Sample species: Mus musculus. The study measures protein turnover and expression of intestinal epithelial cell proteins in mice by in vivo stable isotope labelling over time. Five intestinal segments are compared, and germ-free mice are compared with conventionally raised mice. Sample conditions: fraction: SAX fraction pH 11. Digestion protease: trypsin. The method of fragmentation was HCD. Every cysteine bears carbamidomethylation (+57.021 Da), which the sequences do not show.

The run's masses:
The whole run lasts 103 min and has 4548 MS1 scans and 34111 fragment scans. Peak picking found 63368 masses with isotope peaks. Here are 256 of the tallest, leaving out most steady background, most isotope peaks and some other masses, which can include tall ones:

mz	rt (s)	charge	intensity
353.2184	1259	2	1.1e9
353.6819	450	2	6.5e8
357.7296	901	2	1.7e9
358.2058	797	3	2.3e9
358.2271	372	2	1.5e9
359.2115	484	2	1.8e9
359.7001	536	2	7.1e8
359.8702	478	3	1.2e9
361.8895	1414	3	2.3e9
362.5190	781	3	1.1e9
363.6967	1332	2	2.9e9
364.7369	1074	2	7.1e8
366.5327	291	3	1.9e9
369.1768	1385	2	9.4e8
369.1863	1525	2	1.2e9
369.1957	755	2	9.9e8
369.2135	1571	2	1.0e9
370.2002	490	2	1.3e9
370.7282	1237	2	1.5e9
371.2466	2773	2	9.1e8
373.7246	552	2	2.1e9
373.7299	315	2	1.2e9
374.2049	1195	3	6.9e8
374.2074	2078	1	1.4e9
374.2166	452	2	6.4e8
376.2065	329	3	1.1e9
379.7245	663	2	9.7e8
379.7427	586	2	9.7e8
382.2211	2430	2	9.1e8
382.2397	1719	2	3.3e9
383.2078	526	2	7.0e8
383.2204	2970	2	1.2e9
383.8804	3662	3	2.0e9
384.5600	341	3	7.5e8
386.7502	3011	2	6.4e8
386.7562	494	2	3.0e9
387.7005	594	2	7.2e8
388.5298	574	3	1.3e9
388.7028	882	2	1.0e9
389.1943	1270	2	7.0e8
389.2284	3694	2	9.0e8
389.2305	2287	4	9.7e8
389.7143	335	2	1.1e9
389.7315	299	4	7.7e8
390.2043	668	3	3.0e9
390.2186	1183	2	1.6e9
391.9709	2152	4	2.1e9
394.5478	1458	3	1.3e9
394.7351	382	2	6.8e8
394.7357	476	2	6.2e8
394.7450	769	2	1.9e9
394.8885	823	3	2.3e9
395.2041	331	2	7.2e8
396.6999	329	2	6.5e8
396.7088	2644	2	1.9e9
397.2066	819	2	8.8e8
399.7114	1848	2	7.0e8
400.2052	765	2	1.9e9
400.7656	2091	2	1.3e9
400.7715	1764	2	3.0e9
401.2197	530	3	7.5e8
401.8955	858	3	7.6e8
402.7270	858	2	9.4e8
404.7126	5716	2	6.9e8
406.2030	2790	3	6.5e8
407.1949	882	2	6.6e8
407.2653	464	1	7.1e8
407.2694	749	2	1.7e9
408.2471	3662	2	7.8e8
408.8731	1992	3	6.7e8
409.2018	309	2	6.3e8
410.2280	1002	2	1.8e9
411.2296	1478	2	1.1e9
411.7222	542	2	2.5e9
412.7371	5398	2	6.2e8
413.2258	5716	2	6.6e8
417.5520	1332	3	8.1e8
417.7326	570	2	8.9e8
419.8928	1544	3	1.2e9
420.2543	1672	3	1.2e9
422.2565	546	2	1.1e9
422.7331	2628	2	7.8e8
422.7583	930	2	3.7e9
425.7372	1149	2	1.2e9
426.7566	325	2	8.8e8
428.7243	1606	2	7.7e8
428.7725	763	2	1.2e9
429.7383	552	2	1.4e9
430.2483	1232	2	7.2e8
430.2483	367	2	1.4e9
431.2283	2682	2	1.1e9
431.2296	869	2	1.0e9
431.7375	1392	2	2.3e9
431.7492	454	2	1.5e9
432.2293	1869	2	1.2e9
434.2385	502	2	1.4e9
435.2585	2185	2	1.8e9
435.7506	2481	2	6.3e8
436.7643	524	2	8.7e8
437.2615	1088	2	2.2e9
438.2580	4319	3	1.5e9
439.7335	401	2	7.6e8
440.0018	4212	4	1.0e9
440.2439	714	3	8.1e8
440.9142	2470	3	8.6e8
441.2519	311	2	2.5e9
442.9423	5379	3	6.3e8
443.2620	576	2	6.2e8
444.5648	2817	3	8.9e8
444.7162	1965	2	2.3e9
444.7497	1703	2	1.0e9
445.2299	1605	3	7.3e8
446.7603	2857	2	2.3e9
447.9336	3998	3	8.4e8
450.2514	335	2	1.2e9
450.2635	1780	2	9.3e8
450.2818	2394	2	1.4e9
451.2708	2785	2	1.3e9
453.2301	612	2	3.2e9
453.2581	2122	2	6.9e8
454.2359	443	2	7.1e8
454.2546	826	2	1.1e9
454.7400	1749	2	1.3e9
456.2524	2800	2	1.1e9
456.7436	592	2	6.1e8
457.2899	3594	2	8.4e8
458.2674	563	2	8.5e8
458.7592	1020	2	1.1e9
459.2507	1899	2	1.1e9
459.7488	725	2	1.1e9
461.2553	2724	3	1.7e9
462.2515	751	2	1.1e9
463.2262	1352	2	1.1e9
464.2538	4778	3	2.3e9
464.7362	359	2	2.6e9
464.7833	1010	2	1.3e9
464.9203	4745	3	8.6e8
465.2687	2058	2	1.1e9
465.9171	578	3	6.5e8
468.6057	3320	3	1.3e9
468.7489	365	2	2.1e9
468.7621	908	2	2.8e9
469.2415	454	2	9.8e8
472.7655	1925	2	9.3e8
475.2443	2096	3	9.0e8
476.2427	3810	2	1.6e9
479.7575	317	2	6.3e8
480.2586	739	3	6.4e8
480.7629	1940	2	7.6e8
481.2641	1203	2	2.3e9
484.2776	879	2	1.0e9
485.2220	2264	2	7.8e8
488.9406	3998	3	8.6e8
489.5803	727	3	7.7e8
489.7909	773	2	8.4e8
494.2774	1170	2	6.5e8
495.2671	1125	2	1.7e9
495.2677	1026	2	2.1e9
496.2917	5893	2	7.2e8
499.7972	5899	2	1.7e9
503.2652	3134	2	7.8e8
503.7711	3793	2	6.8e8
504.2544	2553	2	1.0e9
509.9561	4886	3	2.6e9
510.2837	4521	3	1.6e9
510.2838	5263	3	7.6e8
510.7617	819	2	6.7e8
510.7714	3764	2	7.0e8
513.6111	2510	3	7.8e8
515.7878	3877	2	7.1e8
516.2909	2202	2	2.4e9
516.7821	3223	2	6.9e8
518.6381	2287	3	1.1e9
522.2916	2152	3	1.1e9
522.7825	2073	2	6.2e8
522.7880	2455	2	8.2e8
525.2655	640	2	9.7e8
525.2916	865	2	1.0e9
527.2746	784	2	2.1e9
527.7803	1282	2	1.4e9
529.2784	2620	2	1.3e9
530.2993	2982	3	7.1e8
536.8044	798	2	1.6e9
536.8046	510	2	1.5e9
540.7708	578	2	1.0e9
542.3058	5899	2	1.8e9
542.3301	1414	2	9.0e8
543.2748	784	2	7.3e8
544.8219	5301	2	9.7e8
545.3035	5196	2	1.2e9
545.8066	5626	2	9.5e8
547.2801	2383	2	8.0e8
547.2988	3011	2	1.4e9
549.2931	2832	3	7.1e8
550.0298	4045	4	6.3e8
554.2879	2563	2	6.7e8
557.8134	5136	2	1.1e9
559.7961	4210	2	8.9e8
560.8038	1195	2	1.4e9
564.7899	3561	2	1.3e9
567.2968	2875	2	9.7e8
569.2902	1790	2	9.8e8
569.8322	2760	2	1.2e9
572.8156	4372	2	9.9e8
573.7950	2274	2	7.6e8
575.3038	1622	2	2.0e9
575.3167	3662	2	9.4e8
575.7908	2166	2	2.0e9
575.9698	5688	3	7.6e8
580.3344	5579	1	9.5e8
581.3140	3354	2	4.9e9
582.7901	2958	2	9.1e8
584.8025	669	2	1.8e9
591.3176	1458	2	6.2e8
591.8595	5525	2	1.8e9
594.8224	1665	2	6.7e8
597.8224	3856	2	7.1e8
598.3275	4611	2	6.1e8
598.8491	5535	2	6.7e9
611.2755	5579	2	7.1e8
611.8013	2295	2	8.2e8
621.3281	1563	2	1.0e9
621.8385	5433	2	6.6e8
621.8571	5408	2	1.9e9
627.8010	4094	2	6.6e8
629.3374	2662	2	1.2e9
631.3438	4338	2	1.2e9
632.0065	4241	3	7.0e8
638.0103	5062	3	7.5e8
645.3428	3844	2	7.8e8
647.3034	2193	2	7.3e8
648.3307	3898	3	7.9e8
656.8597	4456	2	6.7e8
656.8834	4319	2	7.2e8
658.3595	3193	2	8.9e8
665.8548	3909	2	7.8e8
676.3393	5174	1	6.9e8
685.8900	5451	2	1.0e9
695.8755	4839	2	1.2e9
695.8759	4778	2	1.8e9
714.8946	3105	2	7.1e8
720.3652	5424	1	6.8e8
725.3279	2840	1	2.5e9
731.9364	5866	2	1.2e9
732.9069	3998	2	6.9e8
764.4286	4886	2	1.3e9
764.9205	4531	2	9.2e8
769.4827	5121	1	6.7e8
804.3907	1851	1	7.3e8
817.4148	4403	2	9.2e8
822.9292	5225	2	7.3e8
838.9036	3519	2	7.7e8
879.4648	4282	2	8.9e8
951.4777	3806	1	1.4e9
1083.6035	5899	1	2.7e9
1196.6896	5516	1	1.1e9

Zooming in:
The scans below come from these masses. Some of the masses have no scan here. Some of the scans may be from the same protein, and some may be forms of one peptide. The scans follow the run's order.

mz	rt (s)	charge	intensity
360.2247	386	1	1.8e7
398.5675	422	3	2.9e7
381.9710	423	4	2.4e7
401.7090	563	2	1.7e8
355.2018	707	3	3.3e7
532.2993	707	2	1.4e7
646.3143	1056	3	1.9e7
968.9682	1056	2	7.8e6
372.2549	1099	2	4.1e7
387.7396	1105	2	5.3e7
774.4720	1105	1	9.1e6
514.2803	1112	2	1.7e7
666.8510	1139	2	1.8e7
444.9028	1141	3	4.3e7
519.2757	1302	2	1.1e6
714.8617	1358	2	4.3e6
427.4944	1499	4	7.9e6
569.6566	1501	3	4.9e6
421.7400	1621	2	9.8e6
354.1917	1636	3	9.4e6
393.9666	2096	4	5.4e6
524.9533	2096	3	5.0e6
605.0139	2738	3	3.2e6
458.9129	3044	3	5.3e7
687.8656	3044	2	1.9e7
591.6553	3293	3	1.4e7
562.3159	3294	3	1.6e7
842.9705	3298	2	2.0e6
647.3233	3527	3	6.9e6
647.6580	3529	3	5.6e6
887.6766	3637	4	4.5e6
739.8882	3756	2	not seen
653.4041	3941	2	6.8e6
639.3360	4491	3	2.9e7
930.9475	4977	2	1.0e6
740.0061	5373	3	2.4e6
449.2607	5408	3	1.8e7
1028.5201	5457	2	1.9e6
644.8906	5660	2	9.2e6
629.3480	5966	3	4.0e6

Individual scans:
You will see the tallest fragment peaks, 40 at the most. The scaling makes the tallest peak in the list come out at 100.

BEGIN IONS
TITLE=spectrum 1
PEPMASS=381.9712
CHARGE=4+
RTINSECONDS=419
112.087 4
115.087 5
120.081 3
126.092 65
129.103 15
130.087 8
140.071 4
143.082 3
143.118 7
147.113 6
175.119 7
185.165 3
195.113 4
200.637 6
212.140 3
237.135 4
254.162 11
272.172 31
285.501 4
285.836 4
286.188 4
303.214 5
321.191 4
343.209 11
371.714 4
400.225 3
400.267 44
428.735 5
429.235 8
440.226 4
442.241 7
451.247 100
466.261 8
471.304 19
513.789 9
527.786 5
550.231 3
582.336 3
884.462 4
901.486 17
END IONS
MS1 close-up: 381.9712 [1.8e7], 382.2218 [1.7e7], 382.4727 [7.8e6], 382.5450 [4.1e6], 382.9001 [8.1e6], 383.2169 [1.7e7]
Peptide: none found

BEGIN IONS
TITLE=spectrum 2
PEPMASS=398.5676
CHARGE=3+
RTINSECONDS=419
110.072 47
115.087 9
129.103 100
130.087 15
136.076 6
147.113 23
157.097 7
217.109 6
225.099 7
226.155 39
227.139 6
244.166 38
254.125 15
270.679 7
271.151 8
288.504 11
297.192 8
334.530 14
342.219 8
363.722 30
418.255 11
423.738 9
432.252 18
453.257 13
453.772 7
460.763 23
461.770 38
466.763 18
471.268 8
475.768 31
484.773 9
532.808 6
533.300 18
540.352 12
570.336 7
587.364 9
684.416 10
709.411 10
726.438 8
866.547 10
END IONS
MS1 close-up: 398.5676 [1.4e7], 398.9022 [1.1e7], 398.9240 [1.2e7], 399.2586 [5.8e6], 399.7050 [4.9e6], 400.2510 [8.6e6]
Peptide: NRLSVRHSPK (confidence 99%)
Peak assignments:
110.072 H immonium
129.103 y1-H2O
130.087 y1-NH3
147.113 y1
157.097 y3-H2O²⁺
225.099 internal HS
226.155 y2-H2O
227.139 y2-NH3
244.166 y2
254.125 b2-NH3
271.151 b2
363.722 b6²⁺
423.738 b7-NH3²⁺
432.252 b7²⁺
453.257 b4-H2O
466.763 b8-H2O²⁺
471.268 b4
475.768 b8²⁺
570.336 b5
709.411 b6-NH3
726.438 b6

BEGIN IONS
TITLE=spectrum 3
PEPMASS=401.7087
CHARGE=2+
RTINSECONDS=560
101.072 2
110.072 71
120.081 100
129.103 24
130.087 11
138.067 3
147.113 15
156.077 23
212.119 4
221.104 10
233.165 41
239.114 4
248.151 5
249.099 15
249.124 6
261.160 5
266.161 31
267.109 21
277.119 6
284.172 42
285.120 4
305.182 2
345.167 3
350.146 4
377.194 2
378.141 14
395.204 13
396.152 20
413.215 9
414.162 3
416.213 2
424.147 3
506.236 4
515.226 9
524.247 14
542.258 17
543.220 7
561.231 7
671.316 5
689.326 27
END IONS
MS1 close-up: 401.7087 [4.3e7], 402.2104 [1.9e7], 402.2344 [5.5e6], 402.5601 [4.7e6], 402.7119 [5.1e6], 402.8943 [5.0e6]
Peptide: unidentified

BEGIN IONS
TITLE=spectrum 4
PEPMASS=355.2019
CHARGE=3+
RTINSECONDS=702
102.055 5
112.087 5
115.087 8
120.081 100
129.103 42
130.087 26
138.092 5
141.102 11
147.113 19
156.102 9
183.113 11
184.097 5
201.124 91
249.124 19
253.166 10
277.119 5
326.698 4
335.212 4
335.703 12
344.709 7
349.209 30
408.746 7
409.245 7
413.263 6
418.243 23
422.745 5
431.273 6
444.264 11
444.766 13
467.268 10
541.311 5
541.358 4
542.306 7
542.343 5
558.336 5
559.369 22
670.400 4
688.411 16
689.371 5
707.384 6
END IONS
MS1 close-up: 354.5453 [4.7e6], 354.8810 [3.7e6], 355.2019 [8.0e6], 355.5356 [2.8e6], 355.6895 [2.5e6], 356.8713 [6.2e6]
Peptide: DLFEQRKK (confidence 99%)
Peak assignments:
102.055 E immonium
112.087 R-NH3 immonium
120.081 F immonium
129.103 y1-H2O
130.087 y1-NH3
147.113 y1
201.124 a2
249.124 internal FE-CO
277.119 internal FE
335.703 y5-H2O²⁺
344.709 y5²⁺
413.263 internal QRK
418.243 y6²⁺
541.358 y4-H2O
542.306 internal EQRK
542.343 y4-NH3
559.369 y4
670.400 y5-H2O
688.411 y5

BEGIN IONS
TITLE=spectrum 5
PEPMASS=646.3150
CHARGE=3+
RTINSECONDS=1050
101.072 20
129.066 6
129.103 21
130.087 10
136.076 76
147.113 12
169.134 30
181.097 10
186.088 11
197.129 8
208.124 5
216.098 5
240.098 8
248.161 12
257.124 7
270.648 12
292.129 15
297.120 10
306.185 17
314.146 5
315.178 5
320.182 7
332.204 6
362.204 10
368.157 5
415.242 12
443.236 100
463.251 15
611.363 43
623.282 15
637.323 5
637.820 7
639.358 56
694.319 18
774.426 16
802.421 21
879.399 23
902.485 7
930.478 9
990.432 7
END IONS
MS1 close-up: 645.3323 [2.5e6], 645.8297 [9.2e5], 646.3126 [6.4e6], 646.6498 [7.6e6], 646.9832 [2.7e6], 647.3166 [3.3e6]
Peptide: RASQPVYQQGQACTNTK (confidence 99%)
Peak assignments:
101.072 Q immonium
129.103 y1-H2O
130.087 y1-NH3
136.076 Y immonium
147.113 y1
169.134 internal PV-CO
186.088 internal QG
197.129 internal PV
216.098 internal SQ
248.161 y2
257.124 internal QQ
270.648 b5²⁺
292.129 internal YQ
314.146 internal QQG
315.178 b3
320.182 b6²⁺
362.204 y3
415.242 a4
443.236 b4
463.251 y4
611.363 a6
623.282 y5
639.358 b6
694.319 y6
774.426 a7
802.421 b7
879.399 y8
902.485 a8
930.478 b8
990.432 y9-NH3

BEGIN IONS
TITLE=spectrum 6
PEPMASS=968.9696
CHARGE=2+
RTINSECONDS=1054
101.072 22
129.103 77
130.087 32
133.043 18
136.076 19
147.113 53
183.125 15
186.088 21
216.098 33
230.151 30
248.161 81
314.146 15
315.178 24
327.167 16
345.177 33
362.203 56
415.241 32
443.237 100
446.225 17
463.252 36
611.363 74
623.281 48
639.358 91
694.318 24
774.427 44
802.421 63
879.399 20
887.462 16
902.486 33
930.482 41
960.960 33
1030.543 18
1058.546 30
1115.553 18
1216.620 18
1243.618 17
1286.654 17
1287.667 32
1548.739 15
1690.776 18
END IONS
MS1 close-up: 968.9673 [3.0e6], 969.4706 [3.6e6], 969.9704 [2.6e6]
The same neutral mass as scan 5, in a different charge state and at about the same time. The peaks in common include scan 5's b8, y1, y2, y3, y4, y5, y6 and y8.
Peptide: RASQPVYQQGQACTNTK (confidence 99%)
Peak assignments:
101.072 Q immonium
129.103 y1-H2O
130.087 y1-NH3
133.043 C(cam) immonium
136.076 Y immonium
147.113 y1
186.088 internal QG
216.098 internal SQ
230.151 y2-H2O
248.161 y2
314.146 internal QQG
315.178 b3
345.177 y3-NH3
362.203 y3
415.241 a4
443.237 b4
446.225 y4-NH3
463.252 y4
611.363 a6
623.281 y5
639.358 b6
694.318 y6
774.427 a7
802.421 b7
879.399 y8
902.486 a8
930.482 b8
1030.543 a9
1058.546 b9
1115.553 b10
1243.618 b11

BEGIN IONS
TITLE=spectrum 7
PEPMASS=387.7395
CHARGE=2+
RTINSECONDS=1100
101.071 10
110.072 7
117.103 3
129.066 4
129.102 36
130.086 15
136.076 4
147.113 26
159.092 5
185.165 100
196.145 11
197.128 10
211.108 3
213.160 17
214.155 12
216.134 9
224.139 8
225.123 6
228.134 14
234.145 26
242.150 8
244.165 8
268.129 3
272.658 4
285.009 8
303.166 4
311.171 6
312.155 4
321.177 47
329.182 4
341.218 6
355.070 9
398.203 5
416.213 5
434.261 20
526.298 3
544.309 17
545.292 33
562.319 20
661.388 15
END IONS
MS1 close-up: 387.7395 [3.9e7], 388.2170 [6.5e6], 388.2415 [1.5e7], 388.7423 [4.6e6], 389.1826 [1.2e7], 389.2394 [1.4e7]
Peptide: LVQLSSK (confidence 99%)
Peak assignments:
101.071 Q immonium
129.102 y1-H2O
130.086 y1-NH3
147.113 y1
185.165 a2
213.160 b2
214.155 internal QL-CO
216.134 y2-H2O
228.134 internal VQ
234.145 y2
242.150 internal QL
272.658 y5-H2O²⁺
303.166 y3-H2O
311.171 internal QLS-H2O
321.177 y3
329.182 internal QLS
341.218 b3
416.213 internal QLSS
434.261 y4
544.309 y5-H2O
545.292 y5-NH3
562.319 y5
661.388 y6

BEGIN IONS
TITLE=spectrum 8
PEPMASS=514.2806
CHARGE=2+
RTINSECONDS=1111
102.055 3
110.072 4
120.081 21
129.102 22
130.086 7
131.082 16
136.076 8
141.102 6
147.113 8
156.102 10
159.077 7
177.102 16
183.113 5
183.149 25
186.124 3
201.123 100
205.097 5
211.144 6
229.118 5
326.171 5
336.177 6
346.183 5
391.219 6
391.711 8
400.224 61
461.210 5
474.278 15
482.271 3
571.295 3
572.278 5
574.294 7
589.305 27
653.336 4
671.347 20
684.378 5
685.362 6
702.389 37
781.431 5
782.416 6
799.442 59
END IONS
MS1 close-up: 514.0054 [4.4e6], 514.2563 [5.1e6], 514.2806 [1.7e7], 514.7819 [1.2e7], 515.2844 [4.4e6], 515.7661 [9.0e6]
Peptide: DIPLDRNGK (confidence 99%)
Peak assignments:
129.102 y1-H2O
130.086 y1-NH3
147.113 y1
183.149 internal IP-CO
186.124 y2-H2O
201.123 a2
211.144 internal IP
229.118 b2
326.171 b3
391.219 y7-H2O²⁺
391.711 y7-NH3²⁺
400.224 y7²⁺
474.278 y4
482.271 internal PLDR
571.295 y5-H2O
572.278 y5-NH3
589.305 y5
653.336 internal PLDRNG
684.378 y6-H2O
685.362 y6-NH3
702.389 y6
781.431 y7-H2O
782.416 y7-NH3
799.442 y7

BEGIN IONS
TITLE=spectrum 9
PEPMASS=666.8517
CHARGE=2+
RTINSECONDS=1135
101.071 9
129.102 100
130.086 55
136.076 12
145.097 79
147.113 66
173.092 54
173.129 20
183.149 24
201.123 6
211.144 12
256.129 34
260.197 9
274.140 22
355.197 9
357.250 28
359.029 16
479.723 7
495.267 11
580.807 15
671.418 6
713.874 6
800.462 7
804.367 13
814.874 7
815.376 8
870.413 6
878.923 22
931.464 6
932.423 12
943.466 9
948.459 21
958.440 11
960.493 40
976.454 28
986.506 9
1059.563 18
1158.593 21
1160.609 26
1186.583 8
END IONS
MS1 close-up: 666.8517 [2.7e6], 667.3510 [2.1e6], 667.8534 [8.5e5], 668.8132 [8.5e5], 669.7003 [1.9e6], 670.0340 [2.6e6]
Peptide: TATVCERGTPIK (confidence 99%)
Peak assignments:
129.102 y1-H2O
130.086 y1-NH3
145.097 a2
147.113 y1
173.092 b2
173.129 internal TV-CO
183.149 internal PI-CO
201.123 internal TV
211.144 internal PI
256.129 b3-H2O
260.197 y2
274.140 b3
355.197 b4-H2O
357.250 y3
479.723 b9-H2O²⁺
580.807 y10²⁺
671.418 y6
800.462 y7
943.466 y8-NH3
948.459 a9
958.440 b9-H2O
960.493 y8
976.454 b9
1059.563 y9
1158.593 a11
1160.609 y10
1186.583 b11

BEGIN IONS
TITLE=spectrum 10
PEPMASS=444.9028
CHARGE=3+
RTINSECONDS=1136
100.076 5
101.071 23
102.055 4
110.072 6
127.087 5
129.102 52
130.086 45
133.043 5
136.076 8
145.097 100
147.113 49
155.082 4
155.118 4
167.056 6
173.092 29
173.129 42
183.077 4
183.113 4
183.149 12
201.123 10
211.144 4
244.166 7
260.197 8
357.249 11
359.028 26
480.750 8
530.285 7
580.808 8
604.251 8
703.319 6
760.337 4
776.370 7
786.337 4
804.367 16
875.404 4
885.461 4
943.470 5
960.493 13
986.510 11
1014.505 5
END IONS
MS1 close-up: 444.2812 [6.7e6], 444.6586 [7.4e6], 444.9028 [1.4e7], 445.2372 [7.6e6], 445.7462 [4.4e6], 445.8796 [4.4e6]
Same neutral mass as scan 9, in a different charge state and at about the same time. Recurring here: that scan's b2, y1, y2, y3, y8 and y10²⁺.
Peptide: TATVCERGTPIK (confidence 99%)
Peak assignments:
102.055 E immonium
129.102 y1-H2O
130.086 y1-NH3
133.043 C(cam) immonium
145.097 a2
147.113 y1
155.082 b2-H2O
173.092 b2
173.129 internal TV-CO
183.113 internal TV-H2O
183.149 internal PI-CO
201.123 internal TV
211.144 internal PI
260.197 y2
357.249 y3
480.750 y8²⁺
530.285 y9²⁺
580.808 y10²⁺
875.404 b8
943.470 y8-NH3
960.493 y8

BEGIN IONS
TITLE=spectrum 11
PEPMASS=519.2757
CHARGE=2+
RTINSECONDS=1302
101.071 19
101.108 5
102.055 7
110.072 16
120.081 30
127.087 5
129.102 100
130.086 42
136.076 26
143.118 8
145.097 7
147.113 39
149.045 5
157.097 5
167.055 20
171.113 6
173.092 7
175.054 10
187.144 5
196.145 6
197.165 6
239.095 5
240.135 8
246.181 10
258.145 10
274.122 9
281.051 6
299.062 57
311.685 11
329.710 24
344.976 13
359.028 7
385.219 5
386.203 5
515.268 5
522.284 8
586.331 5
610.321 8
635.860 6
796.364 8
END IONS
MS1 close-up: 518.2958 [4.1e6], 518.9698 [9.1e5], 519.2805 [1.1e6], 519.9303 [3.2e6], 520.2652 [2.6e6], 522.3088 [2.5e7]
Peptide: KLMFDQQK (confidence 90%)
Peak assignments:
101.071 Q immonium
101.108 a1
120.081 F immonium
129.102 y1-H2O
130.086 y1-NH3
147.113 y1
258.145 y2-NH3
385.219 y3-H2O
386.203 y3-NH3
796.364 y6

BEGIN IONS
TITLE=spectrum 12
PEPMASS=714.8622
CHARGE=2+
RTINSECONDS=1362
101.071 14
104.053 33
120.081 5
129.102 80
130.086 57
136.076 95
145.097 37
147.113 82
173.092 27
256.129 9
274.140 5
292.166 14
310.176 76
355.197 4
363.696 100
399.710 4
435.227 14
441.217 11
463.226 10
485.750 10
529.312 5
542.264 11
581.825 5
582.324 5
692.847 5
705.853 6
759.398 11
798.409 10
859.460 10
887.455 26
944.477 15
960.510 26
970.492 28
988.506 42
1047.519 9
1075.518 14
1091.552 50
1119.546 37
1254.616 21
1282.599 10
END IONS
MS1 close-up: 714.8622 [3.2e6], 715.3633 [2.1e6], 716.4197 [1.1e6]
Peptide: TATVRETQTMYK (confidence 99%)
Peak assignments:
101.071 Q immonium
104.053 M immonium
129.102 y1-H2O
130.086 y1-NH3
136.076 Y immonium
145.097 a2
147.113 y1
173.092 b2
256.129 b3-H2O
274.140 b3
292.166 y2-H2O
310.176 y2
355.197 b4-H2O
435.227 b8-H2O²⁺
441.217 y3
485.750 b9-H2O²⁺
529.312 b5
542.264 y4
705.853 parent-H2O²⁺
759.398 b7
859.460 a8
887.455 b8
960.510 a9
970.492 b9-H2O
988.506 b9
1091.552 a10
1119.546 b10
1254.616 a11
1282.599 b11

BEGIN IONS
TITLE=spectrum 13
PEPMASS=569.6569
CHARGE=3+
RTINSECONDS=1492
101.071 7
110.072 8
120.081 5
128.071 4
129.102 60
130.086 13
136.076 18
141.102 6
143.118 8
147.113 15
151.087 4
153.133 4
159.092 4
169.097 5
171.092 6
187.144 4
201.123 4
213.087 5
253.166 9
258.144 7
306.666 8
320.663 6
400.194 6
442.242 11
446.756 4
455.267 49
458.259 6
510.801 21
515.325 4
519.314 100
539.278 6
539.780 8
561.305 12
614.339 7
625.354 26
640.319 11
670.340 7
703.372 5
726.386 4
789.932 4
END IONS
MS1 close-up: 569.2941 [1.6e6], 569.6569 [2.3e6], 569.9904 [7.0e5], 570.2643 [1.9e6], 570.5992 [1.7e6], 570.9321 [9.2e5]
Peptide: KTLDPDPAIRRPAEK (confidence 90%)
Peak assignments:
129.102 y1-H2O
130.086 y1-NH3
147.113 y1
258.144 y2-H2O
458.259 b4
510.801 y9-NH3²⁺
519.314 y9²⁺
625.354 y11²⁺
670.340 b6
789.932 y14²⁺

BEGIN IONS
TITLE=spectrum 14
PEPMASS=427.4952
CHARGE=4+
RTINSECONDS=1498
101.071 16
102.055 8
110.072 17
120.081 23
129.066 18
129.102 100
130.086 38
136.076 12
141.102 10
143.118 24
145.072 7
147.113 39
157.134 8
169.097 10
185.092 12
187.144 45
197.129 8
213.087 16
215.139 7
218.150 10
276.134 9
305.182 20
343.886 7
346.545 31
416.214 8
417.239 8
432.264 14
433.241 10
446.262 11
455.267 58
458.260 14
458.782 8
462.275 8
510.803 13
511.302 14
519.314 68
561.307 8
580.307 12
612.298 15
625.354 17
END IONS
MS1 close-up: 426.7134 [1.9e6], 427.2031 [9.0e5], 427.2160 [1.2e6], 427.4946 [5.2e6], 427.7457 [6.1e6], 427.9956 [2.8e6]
The same neutral mass as scan 13, in a different charge state and at about the same time. Recurring here: scan 13's b4, y1, y9²⁺ and y11²⁺.
Peptide: KTLDPDPAIRRPAEK (confidence 60%)
Peak assignments:
102.055 E immonium
129.102 y1-H2O
130.086 y1-NH3
147.113 y1
346.545 y9³⁺
417.239 y11³⁺
458.260 b4
462.275 y8-NH3²⁺
510.803 y9-NH3²⁺
511.302 y9-NH3²⁺ M+1
519.314 y9²⁺
625.354 y11²⁺

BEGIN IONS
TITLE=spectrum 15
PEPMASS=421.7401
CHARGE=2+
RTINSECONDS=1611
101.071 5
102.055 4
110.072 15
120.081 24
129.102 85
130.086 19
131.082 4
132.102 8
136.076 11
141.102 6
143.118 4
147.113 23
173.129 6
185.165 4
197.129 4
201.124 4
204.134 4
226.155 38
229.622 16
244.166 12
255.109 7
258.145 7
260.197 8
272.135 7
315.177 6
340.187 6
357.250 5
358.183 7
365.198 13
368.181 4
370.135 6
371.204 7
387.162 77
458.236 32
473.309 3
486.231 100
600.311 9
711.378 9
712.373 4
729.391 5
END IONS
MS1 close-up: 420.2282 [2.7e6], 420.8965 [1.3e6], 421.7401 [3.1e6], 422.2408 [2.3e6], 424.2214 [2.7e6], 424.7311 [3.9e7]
Peptide: DRDVPKL (confidence 95%)
Peak assignments:
132.102 y1
255.109 b2-NH3
260.197 y2
272.135 b2
357.250 y3
370.135 b3-NH3
371.204 internal RDV
387.162 b3
458.236 a4
486.231 b4
711.378 b6

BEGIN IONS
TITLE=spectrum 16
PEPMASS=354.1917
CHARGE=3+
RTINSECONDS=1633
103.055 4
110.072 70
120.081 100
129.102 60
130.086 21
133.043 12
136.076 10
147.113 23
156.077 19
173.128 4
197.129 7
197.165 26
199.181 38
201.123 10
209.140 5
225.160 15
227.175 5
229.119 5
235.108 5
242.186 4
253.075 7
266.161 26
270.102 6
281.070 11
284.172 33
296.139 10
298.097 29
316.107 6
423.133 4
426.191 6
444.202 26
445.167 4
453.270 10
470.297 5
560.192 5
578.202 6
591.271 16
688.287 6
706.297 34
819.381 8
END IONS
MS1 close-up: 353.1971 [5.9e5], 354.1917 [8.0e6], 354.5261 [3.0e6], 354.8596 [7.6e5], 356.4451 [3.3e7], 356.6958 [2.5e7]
Peptide: KLIDFCHK (confidence 99%)
Peak assignments:
110.072 H immonium
120.081 F immonium
129.102 y1-H2O
130.086 y1-NH3
133.043 C(cam) immonium
147.113 y1
199.181 internal LI-CO
201.123 internal ID-CO
225.160 b2-NH3
227.175 internal LI
229.119 internal ID
242.186 b2
266.161 y2-H2O
270.102 internal CH-CO
284.172 y2
296.139 y4²⁺
298.097 internal CH
423.133 internal DFC
426.191 y3-H2O
444.202 y3
445.167 internal FCH
453.270 b4-NH3
470.297 b4
560.192 internal DFCH
591.271 y4
688.287 y5-H2O
706.297 y5
819.381 y6

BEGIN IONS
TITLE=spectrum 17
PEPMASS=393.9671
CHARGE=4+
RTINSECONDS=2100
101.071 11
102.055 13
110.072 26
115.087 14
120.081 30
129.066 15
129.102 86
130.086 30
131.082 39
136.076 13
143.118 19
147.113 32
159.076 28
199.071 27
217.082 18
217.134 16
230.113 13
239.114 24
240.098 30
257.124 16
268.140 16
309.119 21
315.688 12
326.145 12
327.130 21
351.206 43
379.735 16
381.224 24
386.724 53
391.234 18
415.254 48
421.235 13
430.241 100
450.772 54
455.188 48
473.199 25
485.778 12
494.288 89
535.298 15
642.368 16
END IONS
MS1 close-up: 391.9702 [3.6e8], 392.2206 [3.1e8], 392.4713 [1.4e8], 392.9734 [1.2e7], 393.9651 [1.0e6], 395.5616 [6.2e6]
Peptide: QQSEISAAVERARK (confidence 99%)
Peak assignments:
101.071 a1
102.055 E immonium
129.102 y1-H2O
130.086 y1-NH3
131.082 internal SA-CO
147.113 y1
159.076 internal SA
199.071 internal SE-H2O
217.082 internal SE
230.113 internal SAA
239.114 b2-H2O
240.098 b2-NH3
257.124 b2
326.145 b3-H2O
327.130 b3-NH3
379.735 y6²⁺
415.254 y7²⁺
450.772 y8²⁺
455.188 b4-H2O
473.199 b4
485.778 y9-NH3²⁺
494.288 y9²⁺
642.368 y5-NH3

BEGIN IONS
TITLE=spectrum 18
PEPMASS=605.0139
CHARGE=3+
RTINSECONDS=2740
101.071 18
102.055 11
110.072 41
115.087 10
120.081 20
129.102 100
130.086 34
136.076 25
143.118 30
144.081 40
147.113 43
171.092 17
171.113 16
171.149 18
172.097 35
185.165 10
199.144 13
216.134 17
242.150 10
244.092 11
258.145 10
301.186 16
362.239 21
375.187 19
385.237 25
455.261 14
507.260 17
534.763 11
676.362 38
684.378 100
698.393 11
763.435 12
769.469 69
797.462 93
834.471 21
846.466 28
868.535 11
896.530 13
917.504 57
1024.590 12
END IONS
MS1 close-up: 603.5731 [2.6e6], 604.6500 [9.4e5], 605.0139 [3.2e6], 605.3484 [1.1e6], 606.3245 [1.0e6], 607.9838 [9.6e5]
Peptide: VVARSGNIVAGIANESKK (confidence 99%)
Peak assignments:
102.055 E immonium
129.102 y1-H2O
130.086 y1-NH3
143.118 internal VA-CO
147.113 y1
171.113 internal VA
171.149 a2
199.144 b2
216.134 internal SK
242.150 internal AGI
244.092 internal NE
362.239 y3
676.362 y6
684.378 b7
769.469 a8
797.462 b8
846.466 y8
868.535 a9
896.530 b9
917.504 y9
1024.590 b11

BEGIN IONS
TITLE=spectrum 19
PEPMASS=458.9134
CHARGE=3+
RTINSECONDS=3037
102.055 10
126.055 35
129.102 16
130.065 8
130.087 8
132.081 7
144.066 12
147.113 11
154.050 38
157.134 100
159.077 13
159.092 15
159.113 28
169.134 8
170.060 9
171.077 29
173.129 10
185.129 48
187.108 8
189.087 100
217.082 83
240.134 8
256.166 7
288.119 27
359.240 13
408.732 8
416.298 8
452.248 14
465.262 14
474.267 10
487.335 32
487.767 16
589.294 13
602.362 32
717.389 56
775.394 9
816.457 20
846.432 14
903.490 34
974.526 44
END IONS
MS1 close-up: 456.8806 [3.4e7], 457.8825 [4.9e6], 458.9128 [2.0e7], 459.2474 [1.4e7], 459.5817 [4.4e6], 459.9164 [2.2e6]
Peptide: SEAIASVDDAIRK (confidence 99%)
Peak assignments:
102.055 E immonium
129.102 y1-H2O
130.087 y1-NH3
147.113 y1
157.134 internal AI-CO
159.077 internal AS
159.113 internal SV-CO
185.129 internal AI
187.108 internal SV
189.087 a2
217.082 b2
256.166 internal AIA
288.119 b3
408.732 y7²⁺
416.298 y3
452.248 y8²⁺
487.335 y4
487.767 y9²⁺
602.362 y5
717.389 y6
816.457 y7
903.490 y8
974.526 y9

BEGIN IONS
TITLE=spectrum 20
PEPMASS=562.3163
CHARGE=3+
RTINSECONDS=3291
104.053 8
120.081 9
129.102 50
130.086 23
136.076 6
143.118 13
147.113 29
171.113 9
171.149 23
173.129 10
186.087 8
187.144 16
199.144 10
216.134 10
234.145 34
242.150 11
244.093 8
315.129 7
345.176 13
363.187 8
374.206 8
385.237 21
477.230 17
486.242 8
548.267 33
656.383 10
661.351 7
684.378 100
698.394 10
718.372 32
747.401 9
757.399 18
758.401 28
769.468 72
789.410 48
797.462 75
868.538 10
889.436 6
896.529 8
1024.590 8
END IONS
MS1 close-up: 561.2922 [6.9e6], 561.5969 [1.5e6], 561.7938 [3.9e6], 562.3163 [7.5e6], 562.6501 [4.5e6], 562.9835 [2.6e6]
Compared with scan 18, the neutral mass is about 128.09 Da lighter. The peaks in common include that scan's b2, b7, b8, b9, b11 and y1. Shifted by that mass: scan 18's y3 to 234.145 (y2 here), y6 to 548.267 (y5 here), y8 to 718.372 (y7 here), y9 to 789.410 (y8 here).
Peptide: VVARSGNIVAGIANESK (confidence 99%)
Peak assignments:
129.102 y1-H2O
130.086 y1-NH3
143.118 internal VA-CO
147.113 y1
171.113 internal VA
171.149 a2
186.087 internal AN
199.144 b2
216.134 y2-H2O
234.145 y2
242.150 internal AGI
244.093 internal NE
315.129 internal ANE
345.176 y3-H2O
363.187 y3
477.230 y4
548.267 y5
656.383 a7
661.351 y6
684.378 b7
718.372 y7
769.468 a8
789.410 y8
797.462 b8
868.538 a9
896.529 b9
1024.590 b11

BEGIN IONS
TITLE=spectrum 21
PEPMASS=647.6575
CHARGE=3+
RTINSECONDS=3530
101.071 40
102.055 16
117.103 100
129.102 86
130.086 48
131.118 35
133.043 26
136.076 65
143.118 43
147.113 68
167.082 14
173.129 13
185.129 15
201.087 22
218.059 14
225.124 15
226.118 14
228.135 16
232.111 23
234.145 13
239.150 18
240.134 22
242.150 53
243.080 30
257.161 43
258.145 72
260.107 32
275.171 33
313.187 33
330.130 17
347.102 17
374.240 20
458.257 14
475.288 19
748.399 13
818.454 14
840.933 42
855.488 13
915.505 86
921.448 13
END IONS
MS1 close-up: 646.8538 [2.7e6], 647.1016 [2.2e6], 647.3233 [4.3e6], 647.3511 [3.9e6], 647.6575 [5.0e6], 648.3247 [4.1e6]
Peptide: VCGEEGSRVYSQLTVQK at M+1 (confidence 90%)
Peak assignments:
101.071 Q immonium
102.055 E immonium
129.102 y1-H2O
130.086 y1-NH3
133.043 C(cam) immonium
136.076 Y immonium
147.113 y1
232.111 a2
257.161 y2-H2O
258.145 y2-NH3
260.107 b2
275.171 y2
347.102 internal CGE
374.240 y3
458.257 y4-NH3
475.288 y4
840.933 y15²⁺

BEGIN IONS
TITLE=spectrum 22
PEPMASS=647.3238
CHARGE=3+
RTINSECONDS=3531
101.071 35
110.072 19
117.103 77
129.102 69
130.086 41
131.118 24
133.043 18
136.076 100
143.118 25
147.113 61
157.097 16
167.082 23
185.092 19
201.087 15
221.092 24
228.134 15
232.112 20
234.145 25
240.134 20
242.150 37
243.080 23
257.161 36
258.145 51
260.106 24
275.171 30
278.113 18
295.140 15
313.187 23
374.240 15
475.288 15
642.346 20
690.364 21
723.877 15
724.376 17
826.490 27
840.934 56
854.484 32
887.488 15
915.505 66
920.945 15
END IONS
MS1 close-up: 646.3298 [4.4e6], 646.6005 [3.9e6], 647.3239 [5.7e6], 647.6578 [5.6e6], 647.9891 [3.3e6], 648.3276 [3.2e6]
Peptide: VCGEEGSRVYSQLTVQK (confidence 90%)
Peak assignments:
101.071 Q immonium
129.102 y1-H2O
130.086 y1-NH3
133.043 C(cam) immonium
136.076 Y immonium
147.113 y1
232.112 a2
257.161 y2-H2O
258.145 y2-NH3
260.106 b2
275.171 y2
374.240 y3
475.288 y4
840.934 y15²⁺
920.945 y16²⁺

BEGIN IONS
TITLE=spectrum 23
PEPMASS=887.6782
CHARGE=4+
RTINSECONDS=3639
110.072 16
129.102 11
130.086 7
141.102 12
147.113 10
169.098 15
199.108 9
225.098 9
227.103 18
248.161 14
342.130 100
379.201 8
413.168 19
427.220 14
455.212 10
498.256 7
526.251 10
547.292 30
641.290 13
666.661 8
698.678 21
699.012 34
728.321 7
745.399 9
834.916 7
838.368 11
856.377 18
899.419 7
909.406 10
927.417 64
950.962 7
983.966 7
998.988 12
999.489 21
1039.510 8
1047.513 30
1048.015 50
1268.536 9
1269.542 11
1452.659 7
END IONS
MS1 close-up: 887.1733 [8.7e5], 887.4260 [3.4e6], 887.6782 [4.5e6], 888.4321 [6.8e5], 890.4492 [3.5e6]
Peptide: HSLSSESQAPEDIAPPGSSPHANRGYQPTPAMTK at M+2 (confidence 90%)
Peak assignments:
110.072 H immonium
129.102 y1-H2O
130.086 y1-NH3
141.102 internal AP-CO
147.113 y1
169.098 internal AP
199.108 internal PT
225.098 b2
227.103 internal PE
248.161 y2
342.130 internal PED
379.201 y3
413.168 internal APED
455.212 internal PEDI
526.251 internal PEDIA
547.292 y5
641.290 b6
698.678 y20³⁺
699.012 y20³⁺ M+1
728.321 b7
745.399 y7
834.916 y15²⁺
838.368 b8-H2O
856.377 b8
899.419 a9
909.406 b9-H2O
927.417 b9
998.988 y19²⁺
999.489 y19²⁺ M+1
1047.513 y20²⁺
1048.015 y20²⁺ M+1
1268.536 b12
1269.542 b12 M+1
1452.659 b14

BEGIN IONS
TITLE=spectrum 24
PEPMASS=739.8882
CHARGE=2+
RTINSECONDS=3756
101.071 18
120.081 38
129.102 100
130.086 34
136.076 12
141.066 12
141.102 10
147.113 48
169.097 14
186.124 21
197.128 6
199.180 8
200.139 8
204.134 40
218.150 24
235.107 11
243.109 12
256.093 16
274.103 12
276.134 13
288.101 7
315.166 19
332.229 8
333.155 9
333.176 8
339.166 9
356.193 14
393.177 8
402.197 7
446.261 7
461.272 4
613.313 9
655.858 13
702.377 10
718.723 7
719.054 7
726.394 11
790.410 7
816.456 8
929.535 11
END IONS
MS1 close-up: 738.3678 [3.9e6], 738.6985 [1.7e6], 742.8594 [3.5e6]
Peptide: unknown

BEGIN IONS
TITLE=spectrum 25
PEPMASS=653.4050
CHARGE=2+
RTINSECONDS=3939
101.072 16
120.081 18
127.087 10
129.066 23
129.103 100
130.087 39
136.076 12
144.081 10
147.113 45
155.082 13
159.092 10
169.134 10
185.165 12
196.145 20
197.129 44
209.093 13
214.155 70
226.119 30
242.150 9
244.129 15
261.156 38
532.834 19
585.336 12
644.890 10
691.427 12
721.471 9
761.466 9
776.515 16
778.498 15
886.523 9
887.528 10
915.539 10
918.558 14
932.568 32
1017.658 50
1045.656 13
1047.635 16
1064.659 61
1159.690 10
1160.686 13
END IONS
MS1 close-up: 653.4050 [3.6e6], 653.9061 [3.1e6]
Peptide: QIPRILGPGLNK (confidence 99%)
Peak assignments:
101.072 a1
127.087 internal GP-CO
129.103 y1-H2O
130.087 y1-NH3
147.113 y1
155.082 internal GP
214.155 a2
242.150 b2
244.129 y2-NH3
261.156 y2
532.834 y10²⁺
585.336 y6
644.890 parent-NH3²⁺
721.471 b6
761.466 b7-NH3
778.498 b7
915.539 b9-NH3
932.568 b9
1017.658 a10
1045.656 b10
1047.635 y10-NH3
1064.659 y10
1159.690 b11
1160.686 b11 M+1

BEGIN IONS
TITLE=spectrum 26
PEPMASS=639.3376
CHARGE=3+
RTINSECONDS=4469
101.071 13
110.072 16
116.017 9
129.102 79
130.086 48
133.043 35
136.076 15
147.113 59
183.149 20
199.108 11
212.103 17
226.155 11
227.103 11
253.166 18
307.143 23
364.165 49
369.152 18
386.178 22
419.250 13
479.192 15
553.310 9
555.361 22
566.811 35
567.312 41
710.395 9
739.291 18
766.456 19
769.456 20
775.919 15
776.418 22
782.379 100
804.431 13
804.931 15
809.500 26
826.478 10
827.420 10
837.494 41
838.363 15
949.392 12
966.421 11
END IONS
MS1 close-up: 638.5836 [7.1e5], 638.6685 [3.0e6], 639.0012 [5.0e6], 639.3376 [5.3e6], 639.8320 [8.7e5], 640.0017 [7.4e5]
Peptide: TARLIPNAIQVCTDSEK (confidence 90%)
Peak assignments:
101.071 Q immonium
129.102 y1-H2O
130.086 y1-NH3
133.043 C(cam) immonium
147.113 y1
419.250 b8²⁺
555.361 b5
739.291 y6
766.456 b7
809.500 a8
837.494 b8
838.363 y7
949.392 y8-NH3
966.421 y8

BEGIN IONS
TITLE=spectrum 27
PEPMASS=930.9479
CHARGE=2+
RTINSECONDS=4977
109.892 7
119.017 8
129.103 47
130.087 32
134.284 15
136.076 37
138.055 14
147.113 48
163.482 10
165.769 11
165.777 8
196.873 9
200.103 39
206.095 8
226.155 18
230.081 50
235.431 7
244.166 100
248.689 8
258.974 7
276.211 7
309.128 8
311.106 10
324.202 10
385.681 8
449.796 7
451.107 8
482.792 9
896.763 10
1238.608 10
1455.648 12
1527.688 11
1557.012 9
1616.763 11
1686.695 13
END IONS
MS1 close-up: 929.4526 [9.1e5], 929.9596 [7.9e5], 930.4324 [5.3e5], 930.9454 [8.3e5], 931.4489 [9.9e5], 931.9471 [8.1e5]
Peptide: none found

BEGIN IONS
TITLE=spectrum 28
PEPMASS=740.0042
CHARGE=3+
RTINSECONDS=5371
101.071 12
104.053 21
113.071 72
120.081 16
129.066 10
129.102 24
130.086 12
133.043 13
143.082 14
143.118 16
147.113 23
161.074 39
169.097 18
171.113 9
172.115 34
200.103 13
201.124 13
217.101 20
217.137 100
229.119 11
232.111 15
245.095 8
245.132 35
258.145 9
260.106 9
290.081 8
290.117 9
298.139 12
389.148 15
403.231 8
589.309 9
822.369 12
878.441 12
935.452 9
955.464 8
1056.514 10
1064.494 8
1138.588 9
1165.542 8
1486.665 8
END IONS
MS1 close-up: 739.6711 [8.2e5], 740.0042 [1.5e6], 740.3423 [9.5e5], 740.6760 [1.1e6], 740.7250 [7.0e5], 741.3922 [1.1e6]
Peptide: MIVECVMNNATCTRVYEK (confidence 90%)
Peak assignments:
104.053 M immonium
129.102 y1-H2O
130.086 y1-NH3
133.043 C(cam) immonium
147.113 y1
217.137 a2
245.132 b2
258.145 y2-H2O
389.148 internal VEC
955.464 y7
1056.514 y8
1486.665 y12

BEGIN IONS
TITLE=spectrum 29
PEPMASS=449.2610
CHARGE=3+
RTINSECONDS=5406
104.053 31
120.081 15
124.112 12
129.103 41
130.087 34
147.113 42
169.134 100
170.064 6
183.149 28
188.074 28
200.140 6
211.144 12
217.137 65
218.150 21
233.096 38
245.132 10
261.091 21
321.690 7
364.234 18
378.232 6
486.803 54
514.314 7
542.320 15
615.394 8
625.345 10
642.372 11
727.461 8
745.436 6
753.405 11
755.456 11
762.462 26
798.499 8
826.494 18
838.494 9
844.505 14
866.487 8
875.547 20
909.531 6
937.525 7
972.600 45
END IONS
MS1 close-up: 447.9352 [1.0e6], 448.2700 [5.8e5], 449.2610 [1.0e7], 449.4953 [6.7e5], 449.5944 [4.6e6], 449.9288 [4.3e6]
Peptide: IMEPLFRQLAK (confidence 99%)
Peak assignments:
104.053 M immonium
120.081 F immonium
129.103 y1-H2O
130.087 y1-NH3
147.113 y1
183.149 internal PL-CO
200.140 y2-H2O
211.144 internal PL
217.137 a2
218.150 y2
233.096 internal ME-CO
245.132 b2
261.091 internal ME
486.803 y8²⁺
514.314 internal PLFR
542.320 y9-H2O²⁺
615.394 y5
642.372 internal PLFRQ
745.436 y6-NH3
755.456 internal PLFRQL
762.462 y6
875.547 y7
972.600 y8

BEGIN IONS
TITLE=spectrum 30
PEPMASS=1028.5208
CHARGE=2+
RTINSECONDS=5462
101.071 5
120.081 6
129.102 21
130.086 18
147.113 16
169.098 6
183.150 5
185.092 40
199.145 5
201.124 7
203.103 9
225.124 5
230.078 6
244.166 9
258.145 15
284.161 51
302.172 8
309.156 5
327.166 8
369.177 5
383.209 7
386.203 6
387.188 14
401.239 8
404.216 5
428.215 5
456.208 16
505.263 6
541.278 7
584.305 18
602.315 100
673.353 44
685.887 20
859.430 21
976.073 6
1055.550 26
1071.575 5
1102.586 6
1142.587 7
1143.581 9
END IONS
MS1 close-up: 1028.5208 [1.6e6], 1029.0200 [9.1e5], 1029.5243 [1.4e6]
Peptide: TTVVNDNGLSPVWAPTQEK (confidence 99%)
Peak assignments:
101.071 Q immonium
129.102 y1-H2O
130.086 y1-NH3
147.113 y1
169.098 internal AP
185.092 b2-H2O
199.145 internal VV
201.124 internal TV
203.103 b2
230.078 internal ND
258.145 y2-H2O
284.161 b3-H2O
302.172 b3
309.156 internal PTQ-H2O
327.166 internal PTQ
383.209 internal PVW
386.203 y3-H2O
387.188 y3-NH3
401.239 b4
404.216 y3
428.215 internal VVND
456.208 internal PTQE
505.263 y4
584.305 y5-H2O
602.315 y5
673.353 y6
859.430 y7
1055.550 y9
1142.587 y10
1143.581 y10 M+1

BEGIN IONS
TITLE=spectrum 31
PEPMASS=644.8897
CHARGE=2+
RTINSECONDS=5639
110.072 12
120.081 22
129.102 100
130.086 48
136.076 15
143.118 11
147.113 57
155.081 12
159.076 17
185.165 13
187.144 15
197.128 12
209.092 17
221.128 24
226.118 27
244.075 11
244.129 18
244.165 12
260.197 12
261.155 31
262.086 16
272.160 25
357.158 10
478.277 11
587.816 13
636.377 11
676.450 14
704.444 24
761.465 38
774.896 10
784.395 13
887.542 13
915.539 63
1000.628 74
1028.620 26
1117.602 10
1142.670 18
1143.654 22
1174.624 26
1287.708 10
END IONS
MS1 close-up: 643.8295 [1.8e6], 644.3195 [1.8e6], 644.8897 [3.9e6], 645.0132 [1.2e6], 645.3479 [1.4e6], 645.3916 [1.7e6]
Against scan 25, the neutral mass is about 17.03 Da lighter. The peaks in common include that scan's y1 and y2. Moved by the same mass: that scan's b6 to 704.444, b7 to 761.465, b9 to 915.539, b10 to 1028.620, b11 to 1142.670.
Peptide: [Gln->pyro-Glu]-QIPRILGPGLNK (confidence 99%)
Peak assignments:
129.102 y1-H2O
130.086 y1-NH3
147.113 y1
197.128 a2
244.129 y2-NH3
261.155 y2
478.277 b4
636.377 parent-NH3²⁺
676.450 a6
704.444 b6
761.465 b7
887.542 a9
915.539 b9
1000.628 a10
1028.620 b10
1142.670 b11

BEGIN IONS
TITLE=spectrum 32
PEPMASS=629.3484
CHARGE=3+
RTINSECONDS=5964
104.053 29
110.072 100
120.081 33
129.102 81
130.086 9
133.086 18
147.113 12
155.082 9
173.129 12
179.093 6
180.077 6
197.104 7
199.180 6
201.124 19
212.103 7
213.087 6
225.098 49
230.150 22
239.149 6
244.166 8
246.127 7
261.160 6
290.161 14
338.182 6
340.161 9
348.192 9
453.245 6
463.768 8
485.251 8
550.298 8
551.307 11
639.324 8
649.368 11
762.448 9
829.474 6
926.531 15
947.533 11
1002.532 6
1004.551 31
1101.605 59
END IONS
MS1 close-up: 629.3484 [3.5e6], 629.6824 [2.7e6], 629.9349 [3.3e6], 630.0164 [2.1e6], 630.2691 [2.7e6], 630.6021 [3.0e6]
Peptide: HSLFATKPGGGALVFREV (confidence 99%)
Peak assignments:
110.072 H immonium
120.081 F immonium
155.082 internal PG
173.129 internal SL-CO
197.104 a2
201.124 internal SL
212.103 internal PGG
225.098 b2
230.150 internal TK
261.160 internal LF
338.182 b3
340.161 internal PGGGA
348.192 internal SLF
453.245 internal PGGGAL
485.251 b4
550.298 y4
551.307 y11²⁺
639.324 b6-H2O
649.368 y5
762.448 y6
947.533 y9
1004.551 y10
1101.605 y11

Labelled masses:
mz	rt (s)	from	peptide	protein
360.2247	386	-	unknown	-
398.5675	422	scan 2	NRLSVRHSPK	Eps8l2
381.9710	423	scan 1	unknown	-
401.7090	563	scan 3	unknown	-
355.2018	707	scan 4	DLFEQRKK	Eps8l2
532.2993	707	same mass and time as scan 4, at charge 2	DLFEQRKK	Eps8l2
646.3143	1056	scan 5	RASQPVYQQGQACTNTK	Mical1
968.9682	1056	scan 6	RASQPVYQQGQACTNTK	Mical1
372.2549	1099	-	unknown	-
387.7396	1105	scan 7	LVQLSSK	Eps8l2
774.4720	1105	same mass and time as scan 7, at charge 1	LVQLSSK	Eps8l2
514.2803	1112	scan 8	DIPLDRNGK	Akr1e2
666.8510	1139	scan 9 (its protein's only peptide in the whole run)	TATVCERGTPIK	Sdf2 (rests on one peptide)
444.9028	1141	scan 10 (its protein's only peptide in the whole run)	TATVCERGTPIK	Sdf2 (rests on one peptide)
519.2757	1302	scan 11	KLMFDQQK	Plcg2
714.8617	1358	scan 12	TATVRETQTMYK	Gramd1b
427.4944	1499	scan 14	KTLDPDPAIRRPAEK (uncertain)	Cse1l, if the peptide is right
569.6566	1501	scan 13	KTLDPDPAIRRPAEK	Cse1l
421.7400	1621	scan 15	DRDVPKL	Htatip2
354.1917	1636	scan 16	KLIDFCHK	Akr1e2
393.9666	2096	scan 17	QQSEISAAVERARK	Prrc2c
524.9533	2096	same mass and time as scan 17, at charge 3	QQSEISAAVERARK	Prrc2c
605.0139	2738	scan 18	VVARSGNIVAGIANESKK	Gmps
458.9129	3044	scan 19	SEAIASVDDAIRK	Eps8l2
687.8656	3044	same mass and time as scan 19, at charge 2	SEAIASVDDAIRK	Eps8l2
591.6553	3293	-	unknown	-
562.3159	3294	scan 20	VVARSGNIVAGIANESK	Gmps
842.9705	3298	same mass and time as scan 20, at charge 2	VVARSGNIVAGIANESK	Gmps
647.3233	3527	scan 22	VCGEEGSRVYSQLTVQK	Eps8l2
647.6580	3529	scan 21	VCGEEGSRVYSQLTVQK at M+1	Eps8l2
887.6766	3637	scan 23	HSLSSESQAPEDIAPPGSSPHANRGYQPTPAMTK at M+2	Eps8l2
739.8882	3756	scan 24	unknown	-
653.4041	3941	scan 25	QIPRILGPGLNK	Rpl10a
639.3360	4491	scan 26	TARLIPNAIQVCTDSEK	Gramd1b
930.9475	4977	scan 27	unknown	-
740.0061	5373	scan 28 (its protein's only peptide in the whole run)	MIVECVMNNATCTRVYEK	Fabp5 (rests on one peptide)
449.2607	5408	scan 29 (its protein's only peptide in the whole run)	IMEPLFRQLAK	Ppp2r5c (rests on one peptide)
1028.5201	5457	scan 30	TTVVNDNGLSPVWAPTQEK	Plcg2
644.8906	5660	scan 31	[Gln->pyro-Glu]-QIPRILGPGLNK	Rpl10a
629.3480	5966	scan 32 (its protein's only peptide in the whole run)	HSLFATKPGGGALVFREV	Galk2 (rests on one peptide)

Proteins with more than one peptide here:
- Scans 2, 4, 7, 19, 21, 22 and 23: 6 peptides of Epidermal growth factor receptor kinase substrate 8-like protein 2 (Eps8l2, Q99K30). These scans cover residues 31-38, 65-84, 455-498 and 672-688 of its 729 residues.
- Scans 8 and 16: 2 peptides of 1,5-anhydro-D-fructose reductase (Akr1e2, Q9DCT1). These scans cover residues 113-121 and 186-193 of its 301 residues.
- Scans 11 and 30: 2 peptides of 1-phosphatidylinositol 4,5-bisphosphate phosphodiesterase gamma-2 (Plcg2, Q8CIH5). These scans cover residues 208-215 and 1101-1119 of its 1265 residues.
- Scans 12 and 26: 2 peptides of Protein Aster-B (Gramd1b, Q80TI0). These scans cover residues 164-180 and 442-453 of its 738 residues.
- Scans 18 and 20: 2 peptides of GMP synthase [glutamine-hydrolyzing] (Gmps, Q3THK7). These scans cover residues 166-183 of its 693 residues.